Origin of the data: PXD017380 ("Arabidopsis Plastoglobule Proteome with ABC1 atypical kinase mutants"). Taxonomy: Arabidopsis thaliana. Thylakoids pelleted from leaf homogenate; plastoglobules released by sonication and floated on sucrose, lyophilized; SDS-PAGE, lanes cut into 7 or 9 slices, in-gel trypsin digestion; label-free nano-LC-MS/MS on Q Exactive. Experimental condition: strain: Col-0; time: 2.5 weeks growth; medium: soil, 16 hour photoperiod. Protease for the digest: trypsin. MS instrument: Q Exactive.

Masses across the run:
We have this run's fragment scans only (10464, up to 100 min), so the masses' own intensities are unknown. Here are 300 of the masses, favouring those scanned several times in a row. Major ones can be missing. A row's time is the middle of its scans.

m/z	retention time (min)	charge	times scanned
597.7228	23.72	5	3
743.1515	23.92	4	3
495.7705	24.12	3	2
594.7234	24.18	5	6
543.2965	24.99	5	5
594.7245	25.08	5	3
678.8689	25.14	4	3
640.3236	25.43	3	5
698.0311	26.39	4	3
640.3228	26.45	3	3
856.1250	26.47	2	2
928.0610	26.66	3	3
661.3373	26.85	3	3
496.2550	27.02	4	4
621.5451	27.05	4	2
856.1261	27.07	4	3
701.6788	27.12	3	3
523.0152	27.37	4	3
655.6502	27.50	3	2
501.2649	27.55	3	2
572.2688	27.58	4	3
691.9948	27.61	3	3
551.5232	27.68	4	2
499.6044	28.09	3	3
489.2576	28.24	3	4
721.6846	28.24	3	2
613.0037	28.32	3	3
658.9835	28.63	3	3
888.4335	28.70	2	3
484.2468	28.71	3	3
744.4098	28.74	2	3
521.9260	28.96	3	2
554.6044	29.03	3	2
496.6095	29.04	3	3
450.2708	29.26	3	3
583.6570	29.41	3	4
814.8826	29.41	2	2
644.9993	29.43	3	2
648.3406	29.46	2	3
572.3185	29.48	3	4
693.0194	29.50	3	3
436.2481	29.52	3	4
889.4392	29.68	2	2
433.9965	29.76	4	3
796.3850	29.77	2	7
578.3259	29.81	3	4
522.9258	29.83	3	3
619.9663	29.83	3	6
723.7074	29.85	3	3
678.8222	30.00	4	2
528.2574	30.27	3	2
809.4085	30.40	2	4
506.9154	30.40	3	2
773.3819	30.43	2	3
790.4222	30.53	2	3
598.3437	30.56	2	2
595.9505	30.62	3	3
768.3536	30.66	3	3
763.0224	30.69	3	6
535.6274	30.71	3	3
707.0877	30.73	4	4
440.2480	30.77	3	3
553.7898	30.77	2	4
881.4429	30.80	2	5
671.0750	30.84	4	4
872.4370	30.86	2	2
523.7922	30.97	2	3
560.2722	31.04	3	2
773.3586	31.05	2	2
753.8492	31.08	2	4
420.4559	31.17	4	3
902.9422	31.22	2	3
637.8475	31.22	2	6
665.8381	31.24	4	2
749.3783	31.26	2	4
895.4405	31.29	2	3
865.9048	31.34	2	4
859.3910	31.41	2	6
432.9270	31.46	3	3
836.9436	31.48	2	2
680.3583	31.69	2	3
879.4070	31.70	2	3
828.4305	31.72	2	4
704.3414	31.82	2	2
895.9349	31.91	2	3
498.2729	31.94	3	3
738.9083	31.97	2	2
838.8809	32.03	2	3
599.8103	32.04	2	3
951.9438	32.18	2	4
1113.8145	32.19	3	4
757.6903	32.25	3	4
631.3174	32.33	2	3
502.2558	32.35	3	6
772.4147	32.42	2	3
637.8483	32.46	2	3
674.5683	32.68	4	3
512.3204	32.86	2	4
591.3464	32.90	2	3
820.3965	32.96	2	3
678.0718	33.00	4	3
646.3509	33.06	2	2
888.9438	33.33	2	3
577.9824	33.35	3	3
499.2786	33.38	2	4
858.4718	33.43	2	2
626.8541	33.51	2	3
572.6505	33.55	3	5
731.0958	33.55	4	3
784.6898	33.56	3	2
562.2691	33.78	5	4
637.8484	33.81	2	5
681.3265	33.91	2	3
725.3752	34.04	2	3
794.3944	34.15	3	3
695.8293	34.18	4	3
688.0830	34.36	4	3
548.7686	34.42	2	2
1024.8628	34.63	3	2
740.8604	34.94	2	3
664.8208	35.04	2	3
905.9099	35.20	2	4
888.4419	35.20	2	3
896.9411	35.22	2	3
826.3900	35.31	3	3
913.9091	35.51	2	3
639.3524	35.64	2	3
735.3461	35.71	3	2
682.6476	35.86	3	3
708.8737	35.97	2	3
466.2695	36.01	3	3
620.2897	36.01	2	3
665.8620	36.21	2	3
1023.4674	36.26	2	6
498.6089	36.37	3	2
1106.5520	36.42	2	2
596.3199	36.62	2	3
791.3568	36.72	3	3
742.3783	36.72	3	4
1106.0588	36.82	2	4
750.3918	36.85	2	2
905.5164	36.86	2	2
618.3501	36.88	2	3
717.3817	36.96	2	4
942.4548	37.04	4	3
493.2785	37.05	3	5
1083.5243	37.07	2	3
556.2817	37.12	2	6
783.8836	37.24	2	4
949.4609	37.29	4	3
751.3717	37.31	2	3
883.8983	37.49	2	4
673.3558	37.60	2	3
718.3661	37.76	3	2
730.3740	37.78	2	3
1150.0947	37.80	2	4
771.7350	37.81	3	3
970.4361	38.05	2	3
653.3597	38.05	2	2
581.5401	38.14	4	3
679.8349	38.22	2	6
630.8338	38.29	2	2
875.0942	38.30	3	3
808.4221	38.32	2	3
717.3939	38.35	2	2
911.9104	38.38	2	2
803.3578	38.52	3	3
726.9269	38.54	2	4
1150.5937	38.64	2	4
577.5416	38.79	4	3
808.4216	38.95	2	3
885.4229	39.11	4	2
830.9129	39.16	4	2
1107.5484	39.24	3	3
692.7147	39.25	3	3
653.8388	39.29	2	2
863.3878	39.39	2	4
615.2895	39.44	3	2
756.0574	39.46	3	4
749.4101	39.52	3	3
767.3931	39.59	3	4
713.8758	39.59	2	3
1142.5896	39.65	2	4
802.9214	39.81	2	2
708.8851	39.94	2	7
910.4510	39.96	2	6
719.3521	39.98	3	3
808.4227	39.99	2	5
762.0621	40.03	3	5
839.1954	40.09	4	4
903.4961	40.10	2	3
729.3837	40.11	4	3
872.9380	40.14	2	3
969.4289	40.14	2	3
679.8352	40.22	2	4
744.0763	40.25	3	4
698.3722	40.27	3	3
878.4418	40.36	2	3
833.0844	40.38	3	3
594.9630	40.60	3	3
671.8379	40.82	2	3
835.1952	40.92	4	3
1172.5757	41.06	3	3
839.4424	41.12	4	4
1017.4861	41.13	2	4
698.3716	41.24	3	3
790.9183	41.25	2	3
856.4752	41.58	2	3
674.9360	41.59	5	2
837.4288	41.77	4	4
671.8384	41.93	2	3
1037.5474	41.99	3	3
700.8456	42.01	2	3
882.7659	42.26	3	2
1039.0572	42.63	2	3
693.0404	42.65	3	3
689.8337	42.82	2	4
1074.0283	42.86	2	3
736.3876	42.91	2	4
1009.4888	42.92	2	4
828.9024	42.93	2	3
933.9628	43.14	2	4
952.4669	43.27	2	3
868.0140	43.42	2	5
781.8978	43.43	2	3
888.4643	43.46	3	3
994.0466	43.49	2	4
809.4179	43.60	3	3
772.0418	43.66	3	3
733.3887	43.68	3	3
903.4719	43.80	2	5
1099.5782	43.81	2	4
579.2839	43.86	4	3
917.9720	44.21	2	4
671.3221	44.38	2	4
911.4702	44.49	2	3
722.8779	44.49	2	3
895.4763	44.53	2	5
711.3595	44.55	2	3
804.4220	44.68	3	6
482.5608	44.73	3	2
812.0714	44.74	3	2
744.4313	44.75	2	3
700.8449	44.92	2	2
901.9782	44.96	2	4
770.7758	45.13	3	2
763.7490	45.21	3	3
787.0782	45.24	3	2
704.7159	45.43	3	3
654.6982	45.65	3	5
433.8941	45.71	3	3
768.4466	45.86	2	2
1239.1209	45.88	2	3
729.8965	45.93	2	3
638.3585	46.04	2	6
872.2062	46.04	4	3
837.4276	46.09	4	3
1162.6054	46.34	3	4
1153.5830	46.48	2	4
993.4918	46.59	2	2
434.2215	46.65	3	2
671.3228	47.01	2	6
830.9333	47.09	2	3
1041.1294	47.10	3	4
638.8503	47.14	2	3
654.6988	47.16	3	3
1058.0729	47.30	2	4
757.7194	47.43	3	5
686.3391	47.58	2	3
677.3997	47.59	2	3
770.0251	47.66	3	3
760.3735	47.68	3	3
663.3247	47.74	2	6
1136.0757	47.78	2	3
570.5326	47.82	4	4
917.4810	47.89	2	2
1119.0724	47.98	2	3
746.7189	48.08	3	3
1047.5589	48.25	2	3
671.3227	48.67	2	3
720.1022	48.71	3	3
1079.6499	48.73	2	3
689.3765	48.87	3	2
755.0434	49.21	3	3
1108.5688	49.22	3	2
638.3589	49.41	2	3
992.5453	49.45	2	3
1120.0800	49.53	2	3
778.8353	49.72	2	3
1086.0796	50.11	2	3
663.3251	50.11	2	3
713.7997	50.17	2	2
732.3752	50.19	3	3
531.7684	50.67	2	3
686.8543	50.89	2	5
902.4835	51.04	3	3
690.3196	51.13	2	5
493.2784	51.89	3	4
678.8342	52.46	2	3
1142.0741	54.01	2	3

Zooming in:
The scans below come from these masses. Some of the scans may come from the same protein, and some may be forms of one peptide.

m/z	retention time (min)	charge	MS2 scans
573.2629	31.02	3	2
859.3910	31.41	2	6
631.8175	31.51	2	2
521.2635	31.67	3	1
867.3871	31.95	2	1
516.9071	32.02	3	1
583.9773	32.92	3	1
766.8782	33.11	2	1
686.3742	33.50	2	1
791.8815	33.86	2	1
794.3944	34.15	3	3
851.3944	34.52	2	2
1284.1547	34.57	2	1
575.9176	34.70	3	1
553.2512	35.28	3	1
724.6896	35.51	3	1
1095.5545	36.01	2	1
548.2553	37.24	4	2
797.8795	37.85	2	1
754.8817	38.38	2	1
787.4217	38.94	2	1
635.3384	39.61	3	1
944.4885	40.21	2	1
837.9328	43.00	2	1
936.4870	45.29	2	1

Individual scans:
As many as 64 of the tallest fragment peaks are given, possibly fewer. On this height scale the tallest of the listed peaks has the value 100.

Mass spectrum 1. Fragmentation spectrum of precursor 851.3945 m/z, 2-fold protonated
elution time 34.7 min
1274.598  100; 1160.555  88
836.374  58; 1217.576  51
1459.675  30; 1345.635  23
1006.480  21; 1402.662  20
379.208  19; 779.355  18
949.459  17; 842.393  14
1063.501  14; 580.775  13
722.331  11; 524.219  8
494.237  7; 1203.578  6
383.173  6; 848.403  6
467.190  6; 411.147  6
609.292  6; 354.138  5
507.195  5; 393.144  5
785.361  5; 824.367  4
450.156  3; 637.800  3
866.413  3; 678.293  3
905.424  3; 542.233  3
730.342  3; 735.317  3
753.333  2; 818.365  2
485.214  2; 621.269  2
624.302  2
Best hit: GGQGGAGGPGGLGGPMDFGR, firm
From: ATP-dependent zinc metalloprotease FTSH 5, chloroplastic (FTSH5, Q9FH02)
Assignments:
379.208 → y3
485.214 → b7
494.237 → y4
524.219 → b8-H2O
542.233 → b8
580.775 → y12 2+
609.292 → y13 2+
637.800 → y14 2+
678.293 → b10-H2O
722.331 → y6
730.342 → y17 2+
735.317 → b11-H2O
753.333 → b11
779.355 → y7
785.361 → y18-H2O 2+
818.365 → y8-H2O
836.374 → y8
842.393 → p-H2O 2+
848.403 → b12-H2O
866.413 → b12
905.424 → b13-H2O
949.459 → y9
1006.480 → y10
1063.501 → y11
1160.555 → y12
1217.576 → y13
1274.598 → y14
1345.635 → y15
1402.662 → y16
1459.675 → y17

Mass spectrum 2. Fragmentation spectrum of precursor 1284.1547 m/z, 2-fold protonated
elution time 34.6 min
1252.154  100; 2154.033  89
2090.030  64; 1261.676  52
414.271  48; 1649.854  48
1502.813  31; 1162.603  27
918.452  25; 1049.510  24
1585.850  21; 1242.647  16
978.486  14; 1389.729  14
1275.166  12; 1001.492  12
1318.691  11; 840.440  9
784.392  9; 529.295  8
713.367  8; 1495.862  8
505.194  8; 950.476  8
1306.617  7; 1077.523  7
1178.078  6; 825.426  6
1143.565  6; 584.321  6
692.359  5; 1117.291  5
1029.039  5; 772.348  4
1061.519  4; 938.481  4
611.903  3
Best hit: LVAYHEAGHALVGALM(ox)PEYDPVAK, firm
From: ATP-dependent zinc metalloprotease FTSH 5, chloroplastic (FTSH5, Q9FH02) (or a close relative)
Assignments:
414.271 → y4
505.194 → internal PEYD
529.295 → y5
584.321 → b5
692.359 → y6
713.367 → b6
784.392 → b7
825.426 → b16 2+
918.452 → y8
938.481 → b18 2+
978.486 → b9
1001.492 → y9-CH4SO
1049.510 → b10
1077.523 → b20 2+
1162.603 → b11
1178.078 → y22 2+
1252.154 → p-CH4SO 2+
1261.676 → b12
1275.166 → p-H2O 2+
1306.617 → y12
1318.691 → b13
1389.729 → b14
1502.813 → b15
1585.850 → b16-CH4SO
1649.854 → b16
2090.030 → b20-CH4SO
2154.033 → b20

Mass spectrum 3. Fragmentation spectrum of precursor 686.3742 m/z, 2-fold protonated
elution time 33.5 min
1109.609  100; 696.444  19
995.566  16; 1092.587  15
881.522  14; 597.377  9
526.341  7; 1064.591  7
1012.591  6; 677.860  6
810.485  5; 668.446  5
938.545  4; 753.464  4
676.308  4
Best hit: KIGQVAVGGAGGNPF, firm
From: ATP-dependent zinc metalloprotease FTSH 5, chloroplastic (FTSH5, Q9FH02)
Assignments:
526.341 → b5
597.377 → b6
668.446 → a7
676.308 → y8
677.860 → p-NH3 2+
696.444 → b7
753.464 → b8
810.485 → b9
881.522 → b10
938.545 → b11
995.566 → b12
1092.587 → b13-NH3
1109.609 → b13

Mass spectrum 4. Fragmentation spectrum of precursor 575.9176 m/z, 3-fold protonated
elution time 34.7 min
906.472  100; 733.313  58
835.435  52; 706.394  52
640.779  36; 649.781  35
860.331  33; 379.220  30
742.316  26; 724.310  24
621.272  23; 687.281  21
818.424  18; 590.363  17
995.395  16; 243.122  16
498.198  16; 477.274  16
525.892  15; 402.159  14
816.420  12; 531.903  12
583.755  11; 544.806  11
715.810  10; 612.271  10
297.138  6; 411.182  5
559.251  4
Best hit: GGQGGAGGPGGLGGPMDFGR + an aluminium ion in place of three protons (+23.958 Da) (site open), tentative
From: ATP-dependent zinc metalloprotease FTSH 5, chloroplastic (FTSH5, Q9FH02), if the peptide is right
Assignments:
402.159 → y7 2+
583.755 → y12-H2O 2+
612.271 → y13-H2O 2+
621.272 → y13 2+
640.779 → y14-H2O 2+
649.781 → y14 2+
733.313 → y17-H2O 2+
742.316 → y17 2+
860.331 → y8

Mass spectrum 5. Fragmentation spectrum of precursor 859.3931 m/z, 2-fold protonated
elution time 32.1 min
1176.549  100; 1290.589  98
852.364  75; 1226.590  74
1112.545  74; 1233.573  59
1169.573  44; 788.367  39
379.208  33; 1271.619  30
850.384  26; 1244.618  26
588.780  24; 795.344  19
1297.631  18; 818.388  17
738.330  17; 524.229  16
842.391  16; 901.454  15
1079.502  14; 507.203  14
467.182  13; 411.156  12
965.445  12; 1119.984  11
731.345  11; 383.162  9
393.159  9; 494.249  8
Compared with scan 1, this peptide measures about 16.00 Da heavier. Shared peaks include scan 1's y3. Moved by the same mass: that scan's y6 to 738.330, y7 to 795.344, y8 to 852.364, y9 to 965.445, y11 to 1079.502.
Best hit: GGQGGAGGPGGLGGPM(ox)DFGR, good
From: ATP-dependent zinc metalloprotease FTSH 5, chloroplastic (FTSH5, Q9FH02)
Assignments:
379.208 → y3
411.156 → b6-NH3
524.229 → b8-H2O
588.780 → y12 2+
731.345 → y7-CH4SO
738.330 → y6
788.367 → y8-CH4SO
795.344 → y7
850.384 → p-H2O 2+
852.364 → y8
901.454 → y9-CH4SO
965.445 → y9
1079.502 → y11
1112.545 → y12-CH4SO
1169.573 → y13-CH4SO
1176.549 → y12
1226.590 → y14-CH4SO
1233.573 → y13
1290.589 → y14
1297.631 → y15-CH4SO

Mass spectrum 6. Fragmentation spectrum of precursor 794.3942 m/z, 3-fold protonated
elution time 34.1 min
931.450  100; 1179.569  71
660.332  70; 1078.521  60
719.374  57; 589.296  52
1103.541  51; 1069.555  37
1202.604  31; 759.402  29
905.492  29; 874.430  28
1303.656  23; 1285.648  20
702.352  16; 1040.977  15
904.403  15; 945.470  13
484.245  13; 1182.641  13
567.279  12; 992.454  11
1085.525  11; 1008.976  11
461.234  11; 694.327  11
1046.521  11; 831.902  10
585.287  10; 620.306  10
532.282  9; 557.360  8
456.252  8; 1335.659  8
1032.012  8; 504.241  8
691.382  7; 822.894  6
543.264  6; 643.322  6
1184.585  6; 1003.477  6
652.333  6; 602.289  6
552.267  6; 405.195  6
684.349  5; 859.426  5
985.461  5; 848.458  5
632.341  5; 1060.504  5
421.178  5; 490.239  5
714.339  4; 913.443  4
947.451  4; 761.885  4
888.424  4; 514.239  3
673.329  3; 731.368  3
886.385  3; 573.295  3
Best hit: SKFQEVPETGVTFGDVAGADQAK, firm
From: ATP-dependent zinc metalloprotease FTSH 5, chloroplastic (FTSH5, Q9FH02)
Assignments:
461.234 → y4
484.245 → internal PETGV
543.264 → b10-H2O 2+
585.287 → internal PETGVT
589.296 → y6
602.289 → b5-H2O
620.306 → b5
643.322 → b12-H2O 2+
652.333 → b12 2+
660.332 → y7
691.382 → a6
702.352 → b6-NH3
719.374 → b6
759.402 → y8
822.894 → y17-H2O 2+
831.902 → y17 2+
874.430 → y9
888.424 → b17-NH3 2+
913.443 → y10-H2O
931.450 → y10
945.470 → b8
1046.521 → b9
1060.504 → y11-H2O
1078.521 → y11
1085.525 → b10-H2O
1103.541 → b10
1179.569 → y12
1202.604 → b11
1285.648 → b12-H2O
1303.656 → b12
1335.659 → y14

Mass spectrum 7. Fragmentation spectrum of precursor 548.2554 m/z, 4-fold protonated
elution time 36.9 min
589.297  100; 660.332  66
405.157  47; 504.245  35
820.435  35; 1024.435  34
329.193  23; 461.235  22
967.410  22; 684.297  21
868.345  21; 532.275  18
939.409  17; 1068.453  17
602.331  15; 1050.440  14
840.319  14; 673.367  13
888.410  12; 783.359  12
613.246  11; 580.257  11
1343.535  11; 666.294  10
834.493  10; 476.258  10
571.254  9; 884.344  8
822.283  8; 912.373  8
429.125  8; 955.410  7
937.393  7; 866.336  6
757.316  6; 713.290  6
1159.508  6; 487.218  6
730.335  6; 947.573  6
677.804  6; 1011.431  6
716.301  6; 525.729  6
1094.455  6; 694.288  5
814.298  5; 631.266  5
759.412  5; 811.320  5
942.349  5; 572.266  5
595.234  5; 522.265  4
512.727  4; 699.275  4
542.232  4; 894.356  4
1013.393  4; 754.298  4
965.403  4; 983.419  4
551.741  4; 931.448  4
Against scan 6, the neutral mass is about 191.17 Da lighter. The peaks in common include scan 6's y4, y6, y7 and y8.
Best hit: FQEVPETGVTFGDVAGADQAK with an aluminium ion in place of three protons (+23.958 Da); the site is not settled, good
From: ATP-dependent zinc metalloprotease FTSH 5, chloroplastic (FTSH5, Q9FH02)
Assignments:
461.235 → y4
487.218 → b4-NH3
504.245 → b4
532.275 → y5
551.741 → y11 2+
572.266 → y6-NH3
589.297 → y6
660.332 → y7
730.335 → b6
759.412 → y8
888.410 → b8
937.393 → y10-H2O
955.410 → y10

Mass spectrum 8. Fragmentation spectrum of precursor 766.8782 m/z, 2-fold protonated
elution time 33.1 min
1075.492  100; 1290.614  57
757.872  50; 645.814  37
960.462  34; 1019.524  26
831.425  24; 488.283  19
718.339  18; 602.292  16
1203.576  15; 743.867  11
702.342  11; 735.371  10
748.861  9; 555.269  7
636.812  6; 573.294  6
Best hit: EISKDEIS(fo)DALER, good
From: ATP-dependent zinc metalloprotease FTSH 5, chloroplastic (FTSH5, Q9FH02) (or a close relative)
Assignments:
488.283 → y4
555.269 → b5-H2O
573.294 → b5
602.292 → y10 2+
636.812 → y11-H2O 2+
645.814 → y11 2+
702.342 → b6
718.339 → y6
757.872 → p-H2O 2+
831.425 → y7
960.462 → y8
1075.492 → y9
1203.576 → y10
1290.614 → y11

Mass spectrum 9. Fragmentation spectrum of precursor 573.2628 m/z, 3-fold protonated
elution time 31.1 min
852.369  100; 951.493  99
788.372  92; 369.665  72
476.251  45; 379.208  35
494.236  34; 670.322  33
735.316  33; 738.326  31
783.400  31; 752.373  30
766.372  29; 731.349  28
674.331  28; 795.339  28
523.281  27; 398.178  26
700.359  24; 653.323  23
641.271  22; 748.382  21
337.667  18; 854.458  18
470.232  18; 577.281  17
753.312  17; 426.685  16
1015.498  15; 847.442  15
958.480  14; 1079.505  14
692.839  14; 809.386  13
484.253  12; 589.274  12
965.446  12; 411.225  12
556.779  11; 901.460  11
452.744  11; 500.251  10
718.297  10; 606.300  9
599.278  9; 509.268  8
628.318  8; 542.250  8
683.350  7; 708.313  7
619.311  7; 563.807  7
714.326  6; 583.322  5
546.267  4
The same neutral mass as scan 5, at another charge. The peaks in common include that scan's y3, y6, y7, y8, y9 and y11.
Best hit: GGQGGAGGPGGLGGPM(ox)DFGR, good
From: ATP-dependent zinc metalloprotease FTSH 5, chloroplastic (FTSH5, Q9FH02)
Assignments:
337.667 → y6-CH4SO 2+
369.665 → y6 2+
379.208 → y3
398.178 → y7 2+
426.685 → y8 2+
494.236 → y4
641.271 → y5
731.349 → y7-CH4SO
735.316 → b11-H2O
738.326 → y6
788.372 → y8-CH4SO
795.339 → y7
852.369 → y8
965.446 → y9
1015.498 → y11-CH4SO
1079.505 → y11

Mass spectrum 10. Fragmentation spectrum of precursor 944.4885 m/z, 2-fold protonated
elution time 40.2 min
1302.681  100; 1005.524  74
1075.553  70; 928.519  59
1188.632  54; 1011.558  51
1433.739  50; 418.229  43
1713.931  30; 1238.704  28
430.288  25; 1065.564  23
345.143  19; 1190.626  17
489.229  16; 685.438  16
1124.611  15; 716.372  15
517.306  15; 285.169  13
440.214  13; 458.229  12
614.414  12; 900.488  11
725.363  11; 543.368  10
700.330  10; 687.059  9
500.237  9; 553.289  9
Best hit: TGADLQNLM(ox)NEAAILAAR, good
From: ATP-dependent zinc metalloprotease FTSH 5, chloroplastic (FTSH5, Q9FH02) (or a close relative)
Assignments:
345.143 → b4
440.214 → b5-H2O
458.229 → b5
543.368 → y5
685.438 → y7
700.330 → b7
928.519 → y9
1011.558 → y10-CH4SO
1075.553 → y10
1188.632 → y11
1302.681 → y12

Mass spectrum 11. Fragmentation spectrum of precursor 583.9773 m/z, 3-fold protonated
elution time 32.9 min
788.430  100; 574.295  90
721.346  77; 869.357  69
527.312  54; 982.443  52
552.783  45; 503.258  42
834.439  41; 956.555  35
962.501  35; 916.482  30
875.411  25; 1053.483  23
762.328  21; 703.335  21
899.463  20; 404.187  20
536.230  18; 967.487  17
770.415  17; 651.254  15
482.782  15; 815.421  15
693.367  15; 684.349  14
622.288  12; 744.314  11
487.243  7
Best hit: FSKDGSVLQLTAVDNR, good
From: ATP-dependent zinc metalloprotease FTSH 5, chloroplastic (FTSH5, Q9FH02)
Assignments:
404.187 → y3
503.258 → y4
574.295 → y5
622.288 → b6
703.335 → b7-H2O
721.346 → b7
770.415 → y7-H2O
788.430 → y7
834.439 → b8
899.463 → y8-NH3
916.482 → y8
962.501 → b9

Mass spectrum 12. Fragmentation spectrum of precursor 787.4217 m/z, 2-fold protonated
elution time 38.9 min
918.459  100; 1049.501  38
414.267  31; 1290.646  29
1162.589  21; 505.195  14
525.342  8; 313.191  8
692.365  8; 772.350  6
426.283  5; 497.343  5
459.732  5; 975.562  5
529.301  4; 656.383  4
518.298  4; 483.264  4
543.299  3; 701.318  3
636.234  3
Relative to scan 2, this peptide measures about 993.47 Da lighter. Recurring here: scan 2's y5, y6 and y8. Moved by the same mass: that scan's b16 to 656.383 (b7 here).
Best hit: ALVGALMPEYDPVAK, firm
From: ATP-dependent zinc metalloprotease FTSH 5, chloroplastic (FTSH5, Q9FH02) (or a close relative)
Assignments:
459.732 → y8 2+
497.343 → a6
505.195 → internal PEYD
525.342 → b6
529.301 → y5
656.383 → b7
692.365 → y6
701.318 → internal PEYDPV
918.459 → y8
1049.501 → y9
1162.589 → y10
1290.646 → y12

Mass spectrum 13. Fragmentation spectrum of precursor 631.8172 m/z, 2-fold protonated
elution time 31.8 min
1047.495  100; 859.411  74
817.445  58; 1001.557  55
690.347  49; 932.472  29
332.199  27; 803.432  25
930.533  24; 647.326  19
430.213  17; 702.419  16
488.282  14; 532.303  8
Best hit: SKDEISDALER, firm
From: ATP-dependent zinc metalloprotease FTSH 5, chloroplastic (FTSH5, Q9FH02) (or a close relative)
Assignments:
488.282 → y4
690.347 → y6
803.432 → y7
932.472 → y8
1047.495 → y9

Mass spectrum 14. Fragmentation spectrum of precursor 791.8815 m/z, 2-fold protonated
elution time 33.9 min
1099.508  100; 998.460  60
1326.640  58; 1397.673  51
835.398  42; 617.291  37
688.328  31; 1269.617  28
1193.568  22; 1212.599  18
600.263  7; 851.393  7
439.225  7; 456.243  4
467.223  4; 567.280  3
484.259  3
Best hit: not identified

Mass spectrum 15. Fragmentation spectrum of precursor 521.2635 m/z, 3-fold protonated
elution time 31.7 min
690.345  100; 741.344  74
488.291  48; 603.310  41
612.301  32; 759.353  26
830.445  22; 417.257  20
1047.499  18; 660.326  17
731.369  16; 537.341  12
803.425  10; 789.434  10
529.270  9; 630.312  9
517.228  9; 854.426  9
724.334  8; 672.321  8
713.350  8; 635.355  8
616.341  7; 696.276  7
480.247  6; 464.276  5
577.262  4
Relative to scan 13, the neutral mass is about 299.15 Da heavier. The peaks in common include that scan's y4, y6, y7 and y9.
Best hit: EISK(cam)DEISDALER, fair
From: ATP-dependent zinc metalloprotease FTSH 5, chloroplastic (FTSH5, Q9FH02) (or a close relative), if the peptide is right
Assignments:
480.247 → b8 2+
488.291 → y4
517.228 → internal SK(cam)DE
603.310 → y5
612.301 → b5-H2O
630.312 → b5
660.326 → y11 2+
690.345 → y6
741.344 → b6-H2O
759.353 → b6
803.425 → y7
854.426 → b7-H2O
1047.499 → y9

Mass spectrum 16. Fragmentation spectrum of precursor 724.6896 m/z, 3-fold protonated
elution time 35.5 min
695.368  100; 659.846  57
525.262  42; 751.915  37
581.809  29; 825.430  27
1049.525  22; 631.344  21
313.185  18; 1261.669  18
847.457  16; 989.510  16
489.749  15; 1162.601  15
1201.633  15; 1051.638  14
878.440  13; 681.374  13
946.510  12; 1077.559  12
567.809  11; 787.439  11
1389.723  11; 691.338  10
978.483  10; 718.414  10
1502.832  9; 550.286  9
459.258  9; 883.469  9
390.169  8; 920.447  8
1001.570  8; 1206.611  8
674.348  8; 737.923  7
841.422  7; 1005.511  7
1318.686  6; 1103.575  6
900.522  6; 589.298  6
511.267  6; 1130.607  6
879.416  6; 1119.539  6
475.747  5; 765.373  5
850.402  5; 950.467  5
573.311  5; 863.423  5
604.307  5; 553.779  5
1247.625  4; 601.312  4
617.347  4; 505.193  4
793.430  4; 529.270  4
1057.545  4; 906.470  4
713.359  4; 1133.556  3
Against scan 2, this peptide measures about 395.25 Da lighter. Shared peaks include scan 2's b9, b10, b11, b12, b13, b14, b15 and b16 2+.
Best hit: LVAYHEAGHALVGALM(ox)PEYD, firm
From: ATP-dependent zinc metalloprotease FTSH 5, chloroplastic (FTSH5, Q9FH02) (or a close relative)
Assignments:
390.169 → internal PEY
489.749 → b9 2+
505.193 → y4-H2O
525.262 → b10 2+
581.809 → b11 2+
631.344 → b12 2+
659.846 → b13 2+
695.368 → b14 2+
713.359 → b6
751.915 → b15 2+
825.430 → b16 2+
841.422 → b8
978.483 → b9
1049.525 → b10
1162.601 → b11
1261.669 → b12
1318.686 → b13
1389.723 → b14
1502.832 → b15

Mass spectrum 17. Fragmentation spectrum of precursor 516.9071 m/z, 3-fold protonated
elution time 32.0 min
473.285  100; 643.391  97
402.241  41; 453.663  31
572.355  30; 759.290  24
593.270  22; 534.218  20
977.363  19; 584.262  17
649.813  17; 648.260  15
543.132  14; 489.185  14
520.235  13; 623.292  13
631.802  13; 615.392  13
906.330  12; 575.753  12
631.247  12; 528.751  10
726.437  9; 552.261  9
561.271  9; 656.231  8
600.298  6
Best hit: SYLENQM(ox)AVALGGR and an aluminium ion in place of three protons (+23.958 Da), position not fixed by the fragments, good
From: ATP-dependent zinc metalloprotease FTSH 5, chloroplastic (FTSH5, Q9FH02) (or a close relative)
Assignments:
402.241 → y4
473.285 → y5
561.271 → y11-CH4SO 2+
572.355 → y6
584.262 → y11-H2O 2+
593.270 → y11 2+
643.391 → y7
649.813 → y12 2+
759.290 → b6
906.330 → b7
977.363 → b8

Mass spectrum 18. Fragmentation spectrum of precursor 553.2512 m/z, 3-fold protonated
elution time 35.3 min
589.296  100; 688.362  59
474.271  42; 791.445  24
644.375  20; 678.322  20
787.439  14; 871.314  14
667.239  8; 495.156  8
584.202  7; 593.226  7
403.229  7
Best hit: DYSM(ox)ATADVVDAEVR, good
From: ATP-dependent zinc metalloprotease FTSH 5, chloroplastic (FTSH5, Q9FH02)
Assignments:
403.229 → y3
474.271 → y4
495.156 → b4-H2O
584.202 → b5
589.296 → y5
667.239 → b6-H2O
688.362 → y6
787.439 → y7
871.314 → b8

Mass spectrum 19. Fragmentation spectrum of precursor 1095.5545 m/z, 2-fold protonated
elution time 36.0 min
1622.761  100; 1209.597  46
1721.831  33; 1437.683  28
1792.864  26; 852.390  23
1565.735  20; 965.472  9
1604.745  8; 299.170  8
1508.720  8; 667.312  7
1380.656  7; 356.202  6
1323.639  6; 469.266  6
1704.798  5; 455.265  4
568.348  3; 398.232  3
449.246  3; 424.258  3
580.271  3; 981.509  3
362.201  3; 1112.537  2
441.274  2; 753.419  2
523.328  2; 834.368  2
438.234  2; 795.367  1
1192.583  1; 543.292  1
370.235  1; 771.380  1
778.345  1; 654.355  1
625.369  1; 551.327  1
Best hit: IGQVAVGGAGGNPFLGQSMSSQK, firm
From: ATP-dependent zinc metalloprotease FTSH 5, chloroplastic (FTSH5, Q9FH02)
Assignments:
299.170 → b3
362.201 → y3
543.292 → internal PFLGQ
568.348 → b6
580.271 → y5
625.369 → b7
667.312 → y6
753.419 → b9
778.345 → y7-NH3
795.367 → y7
834.368 → y8-H2O
852.390 → y8
965.472 → y9
981.509 → b12
1112.537 → y10
1209.597 → y11
1323.639 → y12
1380.656 → y13
1437.683 → y14
1508.720 → y15
1565.735 → y16
1604.745 → y17-H2O
1622.761 → y17
1704.798 → y18-NH3
1721.831 → y18
1792.864 → y19

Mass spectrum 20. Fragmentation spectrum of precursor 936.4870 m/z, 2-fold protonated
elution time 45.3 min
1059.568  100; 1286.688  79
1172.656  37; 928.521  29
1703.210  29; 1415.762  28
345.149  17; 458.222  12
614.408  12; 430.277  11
Compared with scan 10, the neutral mass is about 16.00 Da lighter. Shared peaks include that scan's b5 and y9. Moved by the same mass: scan 10's y10 to 1059.568, y12 to 1286.688.
Best hit: TGADLQNLMNEAAILAAR, good
From: ATP-dependent zinc metalloprotease FTSH 5, chloroplastic (FTSH5, Q9FH02) (or a close relative)
Assignments:
430.277 → y4
458.222 → b5
614.408 → y6
928.521 → y9
1059.568 → y10
1172.656 → y11
1286.688 → y12

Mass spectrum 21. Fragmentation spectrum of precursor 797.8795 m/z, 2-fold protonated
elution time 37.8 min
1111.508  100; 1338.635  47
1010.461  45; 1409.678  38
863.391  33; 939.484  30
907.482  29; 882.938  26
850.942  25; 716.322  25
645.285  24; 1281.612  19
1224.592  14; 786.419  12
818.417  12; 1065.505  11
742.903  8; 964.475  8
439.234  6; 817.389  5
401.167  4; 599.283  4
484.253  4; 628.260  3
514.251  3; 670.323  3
Best hit: GQAGGLTFFAPS(fo)EER, good
From: ATP-dependent zinc metalloprotease FTSH 5, chloroplastic (FTSH5, Q9FH02) (or a close relative)
Assignments:
484.253 → b6
628.260 → y5-NH3
645.285 → y5
716.322 → y6
863.391 → y7
1010.461 → y8
1111.508 → y9
1224.592 → y10
1281.612 → y11
1338.635 → y12
1409.678 → y13

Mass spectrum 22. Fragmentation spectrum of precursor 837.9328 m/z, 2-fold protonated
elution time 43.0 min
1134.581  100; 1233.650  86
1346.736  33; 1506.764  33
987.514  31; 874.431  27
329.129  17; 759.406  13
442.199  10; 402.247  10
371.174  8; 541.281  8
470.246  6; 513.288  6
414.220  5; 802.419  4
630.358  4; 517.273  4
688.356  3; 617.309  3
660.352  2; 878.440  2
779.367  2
Best hit: APC(cam)IVFIDEIDAVGR, firm
From: ATP-dependent zinc metalloprotease FTSH 5, chloroplastic (FTSH5, Q9FH02) (or a close relative)
Assignments:
329.129 → b3
371.174 → internal PC(cam)I
402.247 → y4
470.246 → internal PC(cam)IV
513.288 → a5
517.273 → y5
541.281 → b5
617.309 → internal PC(cam)IVF
630.358 → y6
660.352 → a6
688.356 → b6
759.406 → y7
802.419 → y14 2+
874.431 → y8
987.514 → y9
1134.581 → y10
1233.650 → y11
1346.736 → y12
1506.764 → y13

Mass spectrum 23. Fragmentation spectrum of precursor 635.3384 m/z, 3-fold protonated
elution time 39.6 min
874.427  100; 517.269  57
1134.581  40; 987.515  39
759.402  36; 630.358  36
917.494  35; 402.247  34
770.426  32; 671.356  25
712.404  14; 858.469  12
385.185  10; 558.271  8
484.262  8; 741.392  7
Compared with scan 22, this peptide measures about 229.14 Da heavier. Shared peaks include that scan's y4, y5, y6, y7, y8, y9 and y10. Moved by the same mass: scan 22's b3 to 558.271 (b5 here), b5 to 770.426 (b7 here), b6 to 917.494 (b8 here).
Best hit: SK(me)APC(cam)IVFIDEIDAVGR, good
From: ATP-dependent zinc metalloprotease FTSH 5, chloroplastic (FTSH5, Q9FH02) (or a close relative)
Assignments:
402.247 → y4
517.269 → y5
558.271 → b5
630.358 → y6
671.356 → b6
741.392 → y7-H2O
759.402 → y7
770.426 → b7
874.427 → y8
917.494 → b8
987.515 → y9
1134.581 → y10

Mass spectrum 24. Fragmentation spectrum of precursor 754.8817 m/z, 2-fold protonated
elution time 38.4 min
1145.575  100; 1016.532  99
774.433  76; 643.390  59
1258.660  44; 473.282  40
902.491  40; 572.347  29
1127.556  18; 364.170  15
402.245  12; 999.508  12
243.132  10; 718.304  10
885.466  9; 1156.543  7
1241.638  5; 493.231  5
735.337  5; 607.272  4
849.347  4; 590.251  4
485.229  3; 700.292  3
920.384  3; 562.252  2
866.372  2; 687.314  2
Relative to scan 17, this peptide measures about 39.95 Da lighter. Recurring here: that scan's y4, y5, y6 and y7. Moved by the same mass: that scan's b7 to 866.372.
Best hit: SYLENQMAVALGGR, firm
From: ATP-dependent zinc metalloprotease FTSH 5, chloroplastic (FTSH5, Q9FH02) (or a close relative)
Assignments:
243.132 → internal LE
402.245 → y4
473.282 → y5
493.231 → b4
572.347 → y6
590.251 → b5-NH3
607.272 → b5
643.390 → y7
718.304 → b6-NH3
735.337 → b6
774.433 → y8
849.347 → b7-NH3
866.372 → b7
885.466 → y9-NH3
902.491 → y9
920.384 → b8-NH3
999.508 → y10-NH3
1016.532 → y10
1127.556 → y11-H2O
1145.575 → y11
1241.638 → y12-NH3
1258.660 → y12

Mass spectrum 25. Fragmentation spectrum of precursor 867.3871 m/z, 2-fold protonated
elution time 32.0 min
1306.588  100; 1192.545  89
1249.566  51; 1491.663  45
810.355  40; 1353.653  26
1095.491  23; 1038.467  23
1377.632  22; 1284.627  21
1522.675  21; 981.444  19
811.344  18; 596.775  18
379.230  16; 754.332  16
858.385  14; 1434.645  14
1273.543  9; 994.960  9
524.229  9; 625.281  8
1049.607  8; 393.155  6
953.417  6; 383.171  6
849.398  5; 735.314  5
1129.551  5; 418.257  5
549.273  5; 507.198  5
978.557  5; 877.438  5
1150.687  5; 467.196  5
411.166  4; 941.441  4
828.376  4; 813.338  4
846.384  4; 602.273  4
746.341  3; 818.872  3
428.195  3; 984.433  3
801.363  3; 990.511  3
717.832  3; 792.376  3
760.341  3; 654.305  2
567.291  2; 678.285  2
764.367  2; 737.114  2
Against scan 1, this peptide measures about 31.99 Da heavier. Shifted by that mass: that scan's y6 to 754.332, y7 to 811.344, y9 to 981.444, y10 to 1038.467, y11 to 1095.491.
Best hit: GGQGGAGGPGGLGGPM(diox)DFGR, fair
From: ATP-dependent zinc metalloprotease FTSH 5, chloroplastic (FTSH5, Q9FH02), if the peptide is right
Assignments:
411.166 → b6-NH3
428.195 → b6
467.196 → b7-H2O
524.229 → b8-H2O
596.775 → y12 2+
625.281 → y13 2+
678.285 → b10-H2O
717.832 → y16 2+
735.314 → b11-H2O
746.341 → y17 2+
754.332 → y6
801.363 → y18-H2O 2+
810.355 → y18 2+
811.344 → y7
849.398 → b12-NH3
858.385 → p-H2O 2+
981.444 → y9
1038.467 → y10
1095.491 → y11
1192.545 → y12
1249.566 → y13
1306.588 → y14
1377.632 → y15
1434.645 → y16
1491.663 → y17

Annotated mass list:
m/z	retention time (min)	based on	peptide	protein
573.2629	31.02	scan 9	GGQGGAGGPGGLGGPM(ox)DFGR	FTSH5
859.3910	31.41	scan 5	GGQGGAGGPGGLGGPM(ox)DFGR	FTSH5
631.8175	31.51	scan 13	SKDEISDALER	FTSH5 (or a close relative)
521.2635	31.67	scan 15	EISK(cam)DEISDALER (uncertain)	FTSH5 (or a close relative), if the peptide is right
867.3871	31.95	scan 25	GGQGGAGGPGGLGGPM(diox)DFGR (uncertain)	FTSH5, if the peptide is right
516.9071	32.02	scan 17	SYLENQM(ox)AVALGGR and an aluminium ion in place of three protons (+23.958 Da), position not fixed by the fragments	FTSH5 (or a close relative)
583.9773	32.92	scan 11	FSKDGSVLQLTAVDNR	FTSH5
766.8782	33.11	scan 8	EISKDEIS(fo)DALER	FTSH5 (or a close relative)
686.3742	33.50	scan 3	KIGQVAVGGAGGNPF	FTSH5
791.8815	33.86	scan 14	unlabelled	-
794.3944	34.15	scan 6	SKFQEVPETGVTFGDVAGADQAK	FTSH5
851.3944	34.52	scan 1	GGQGGAGGPGGLGGPMDFGR	FTSH5
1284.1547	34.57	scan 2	LVAYHEAGHALVGALM(ox)PEYDPVAK	FTSH5 (or a close relative)
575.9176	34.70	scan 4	GGQGGAGGPGGLGGPMDFGR with an aluminium ion in place of three protons (+23.958 Da); the site is not settled (only a guess)	FTSH5, if the peptide is right
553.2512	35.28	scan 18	DYSM(ox)ATADVVDAEVR	FTSH5
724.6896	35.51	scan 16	LVAYHEAGHALVGALM(ox)PEYD	FTSH5 (or a close relative)
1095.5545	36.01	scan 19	IGQVAVGGAGGNPFLGQSMSSQK	FTSH5
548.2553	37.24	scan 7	FQEVPETGVTFGDVAGADQAK plus an aluminium ion in place of three protons (+23.958 Da), site not determined	FTSH5
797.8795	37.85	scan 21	GQAGGLTFFAPS(fo)EER	FTSH5 (or a close relative)
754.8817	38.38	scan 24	SYLENQMAVALGGR	FTSH5 (or a close relative)
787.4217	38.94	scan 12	ALVGALMPEYDPVAK	FTSH5 (or a close relative)
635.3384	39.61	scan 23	SK(me)APC(cam)IVFIDEIDAVGR	FTSH5 (or a close relative)
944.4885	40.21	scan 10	TGADLQNLM(ox)NEAAILAAR	FTSH5 (or a close relative)
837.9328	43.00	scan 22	APC(cam)IVFIDEIDAVGR	FTSH5 (or a close relative)
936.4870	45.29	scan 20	TGADLQNLMNEAAILAAR	FTSH5 (or a close relative)

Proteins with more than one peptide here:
- Scans 1, 2, 3, 5, 6, 7, 8, 9, 10, 11, 12, 13, 16, 17, 18, 19, 20, 21, 22, 23 and 24: 17 peptides of ATP-dependent zinc metalloprotease FTSH 5, chloroplastic (FTSH5, Q9FH02). These scans cover residues 143-158, 215-234, 237-259, 340-356, 455-472, 477-489, 508-531, 538-552, 561-574 and 613-651 of its 704 residues. 10 of the peptides could also come from a close relative. Scans 4, 15 and 25 may belong here too.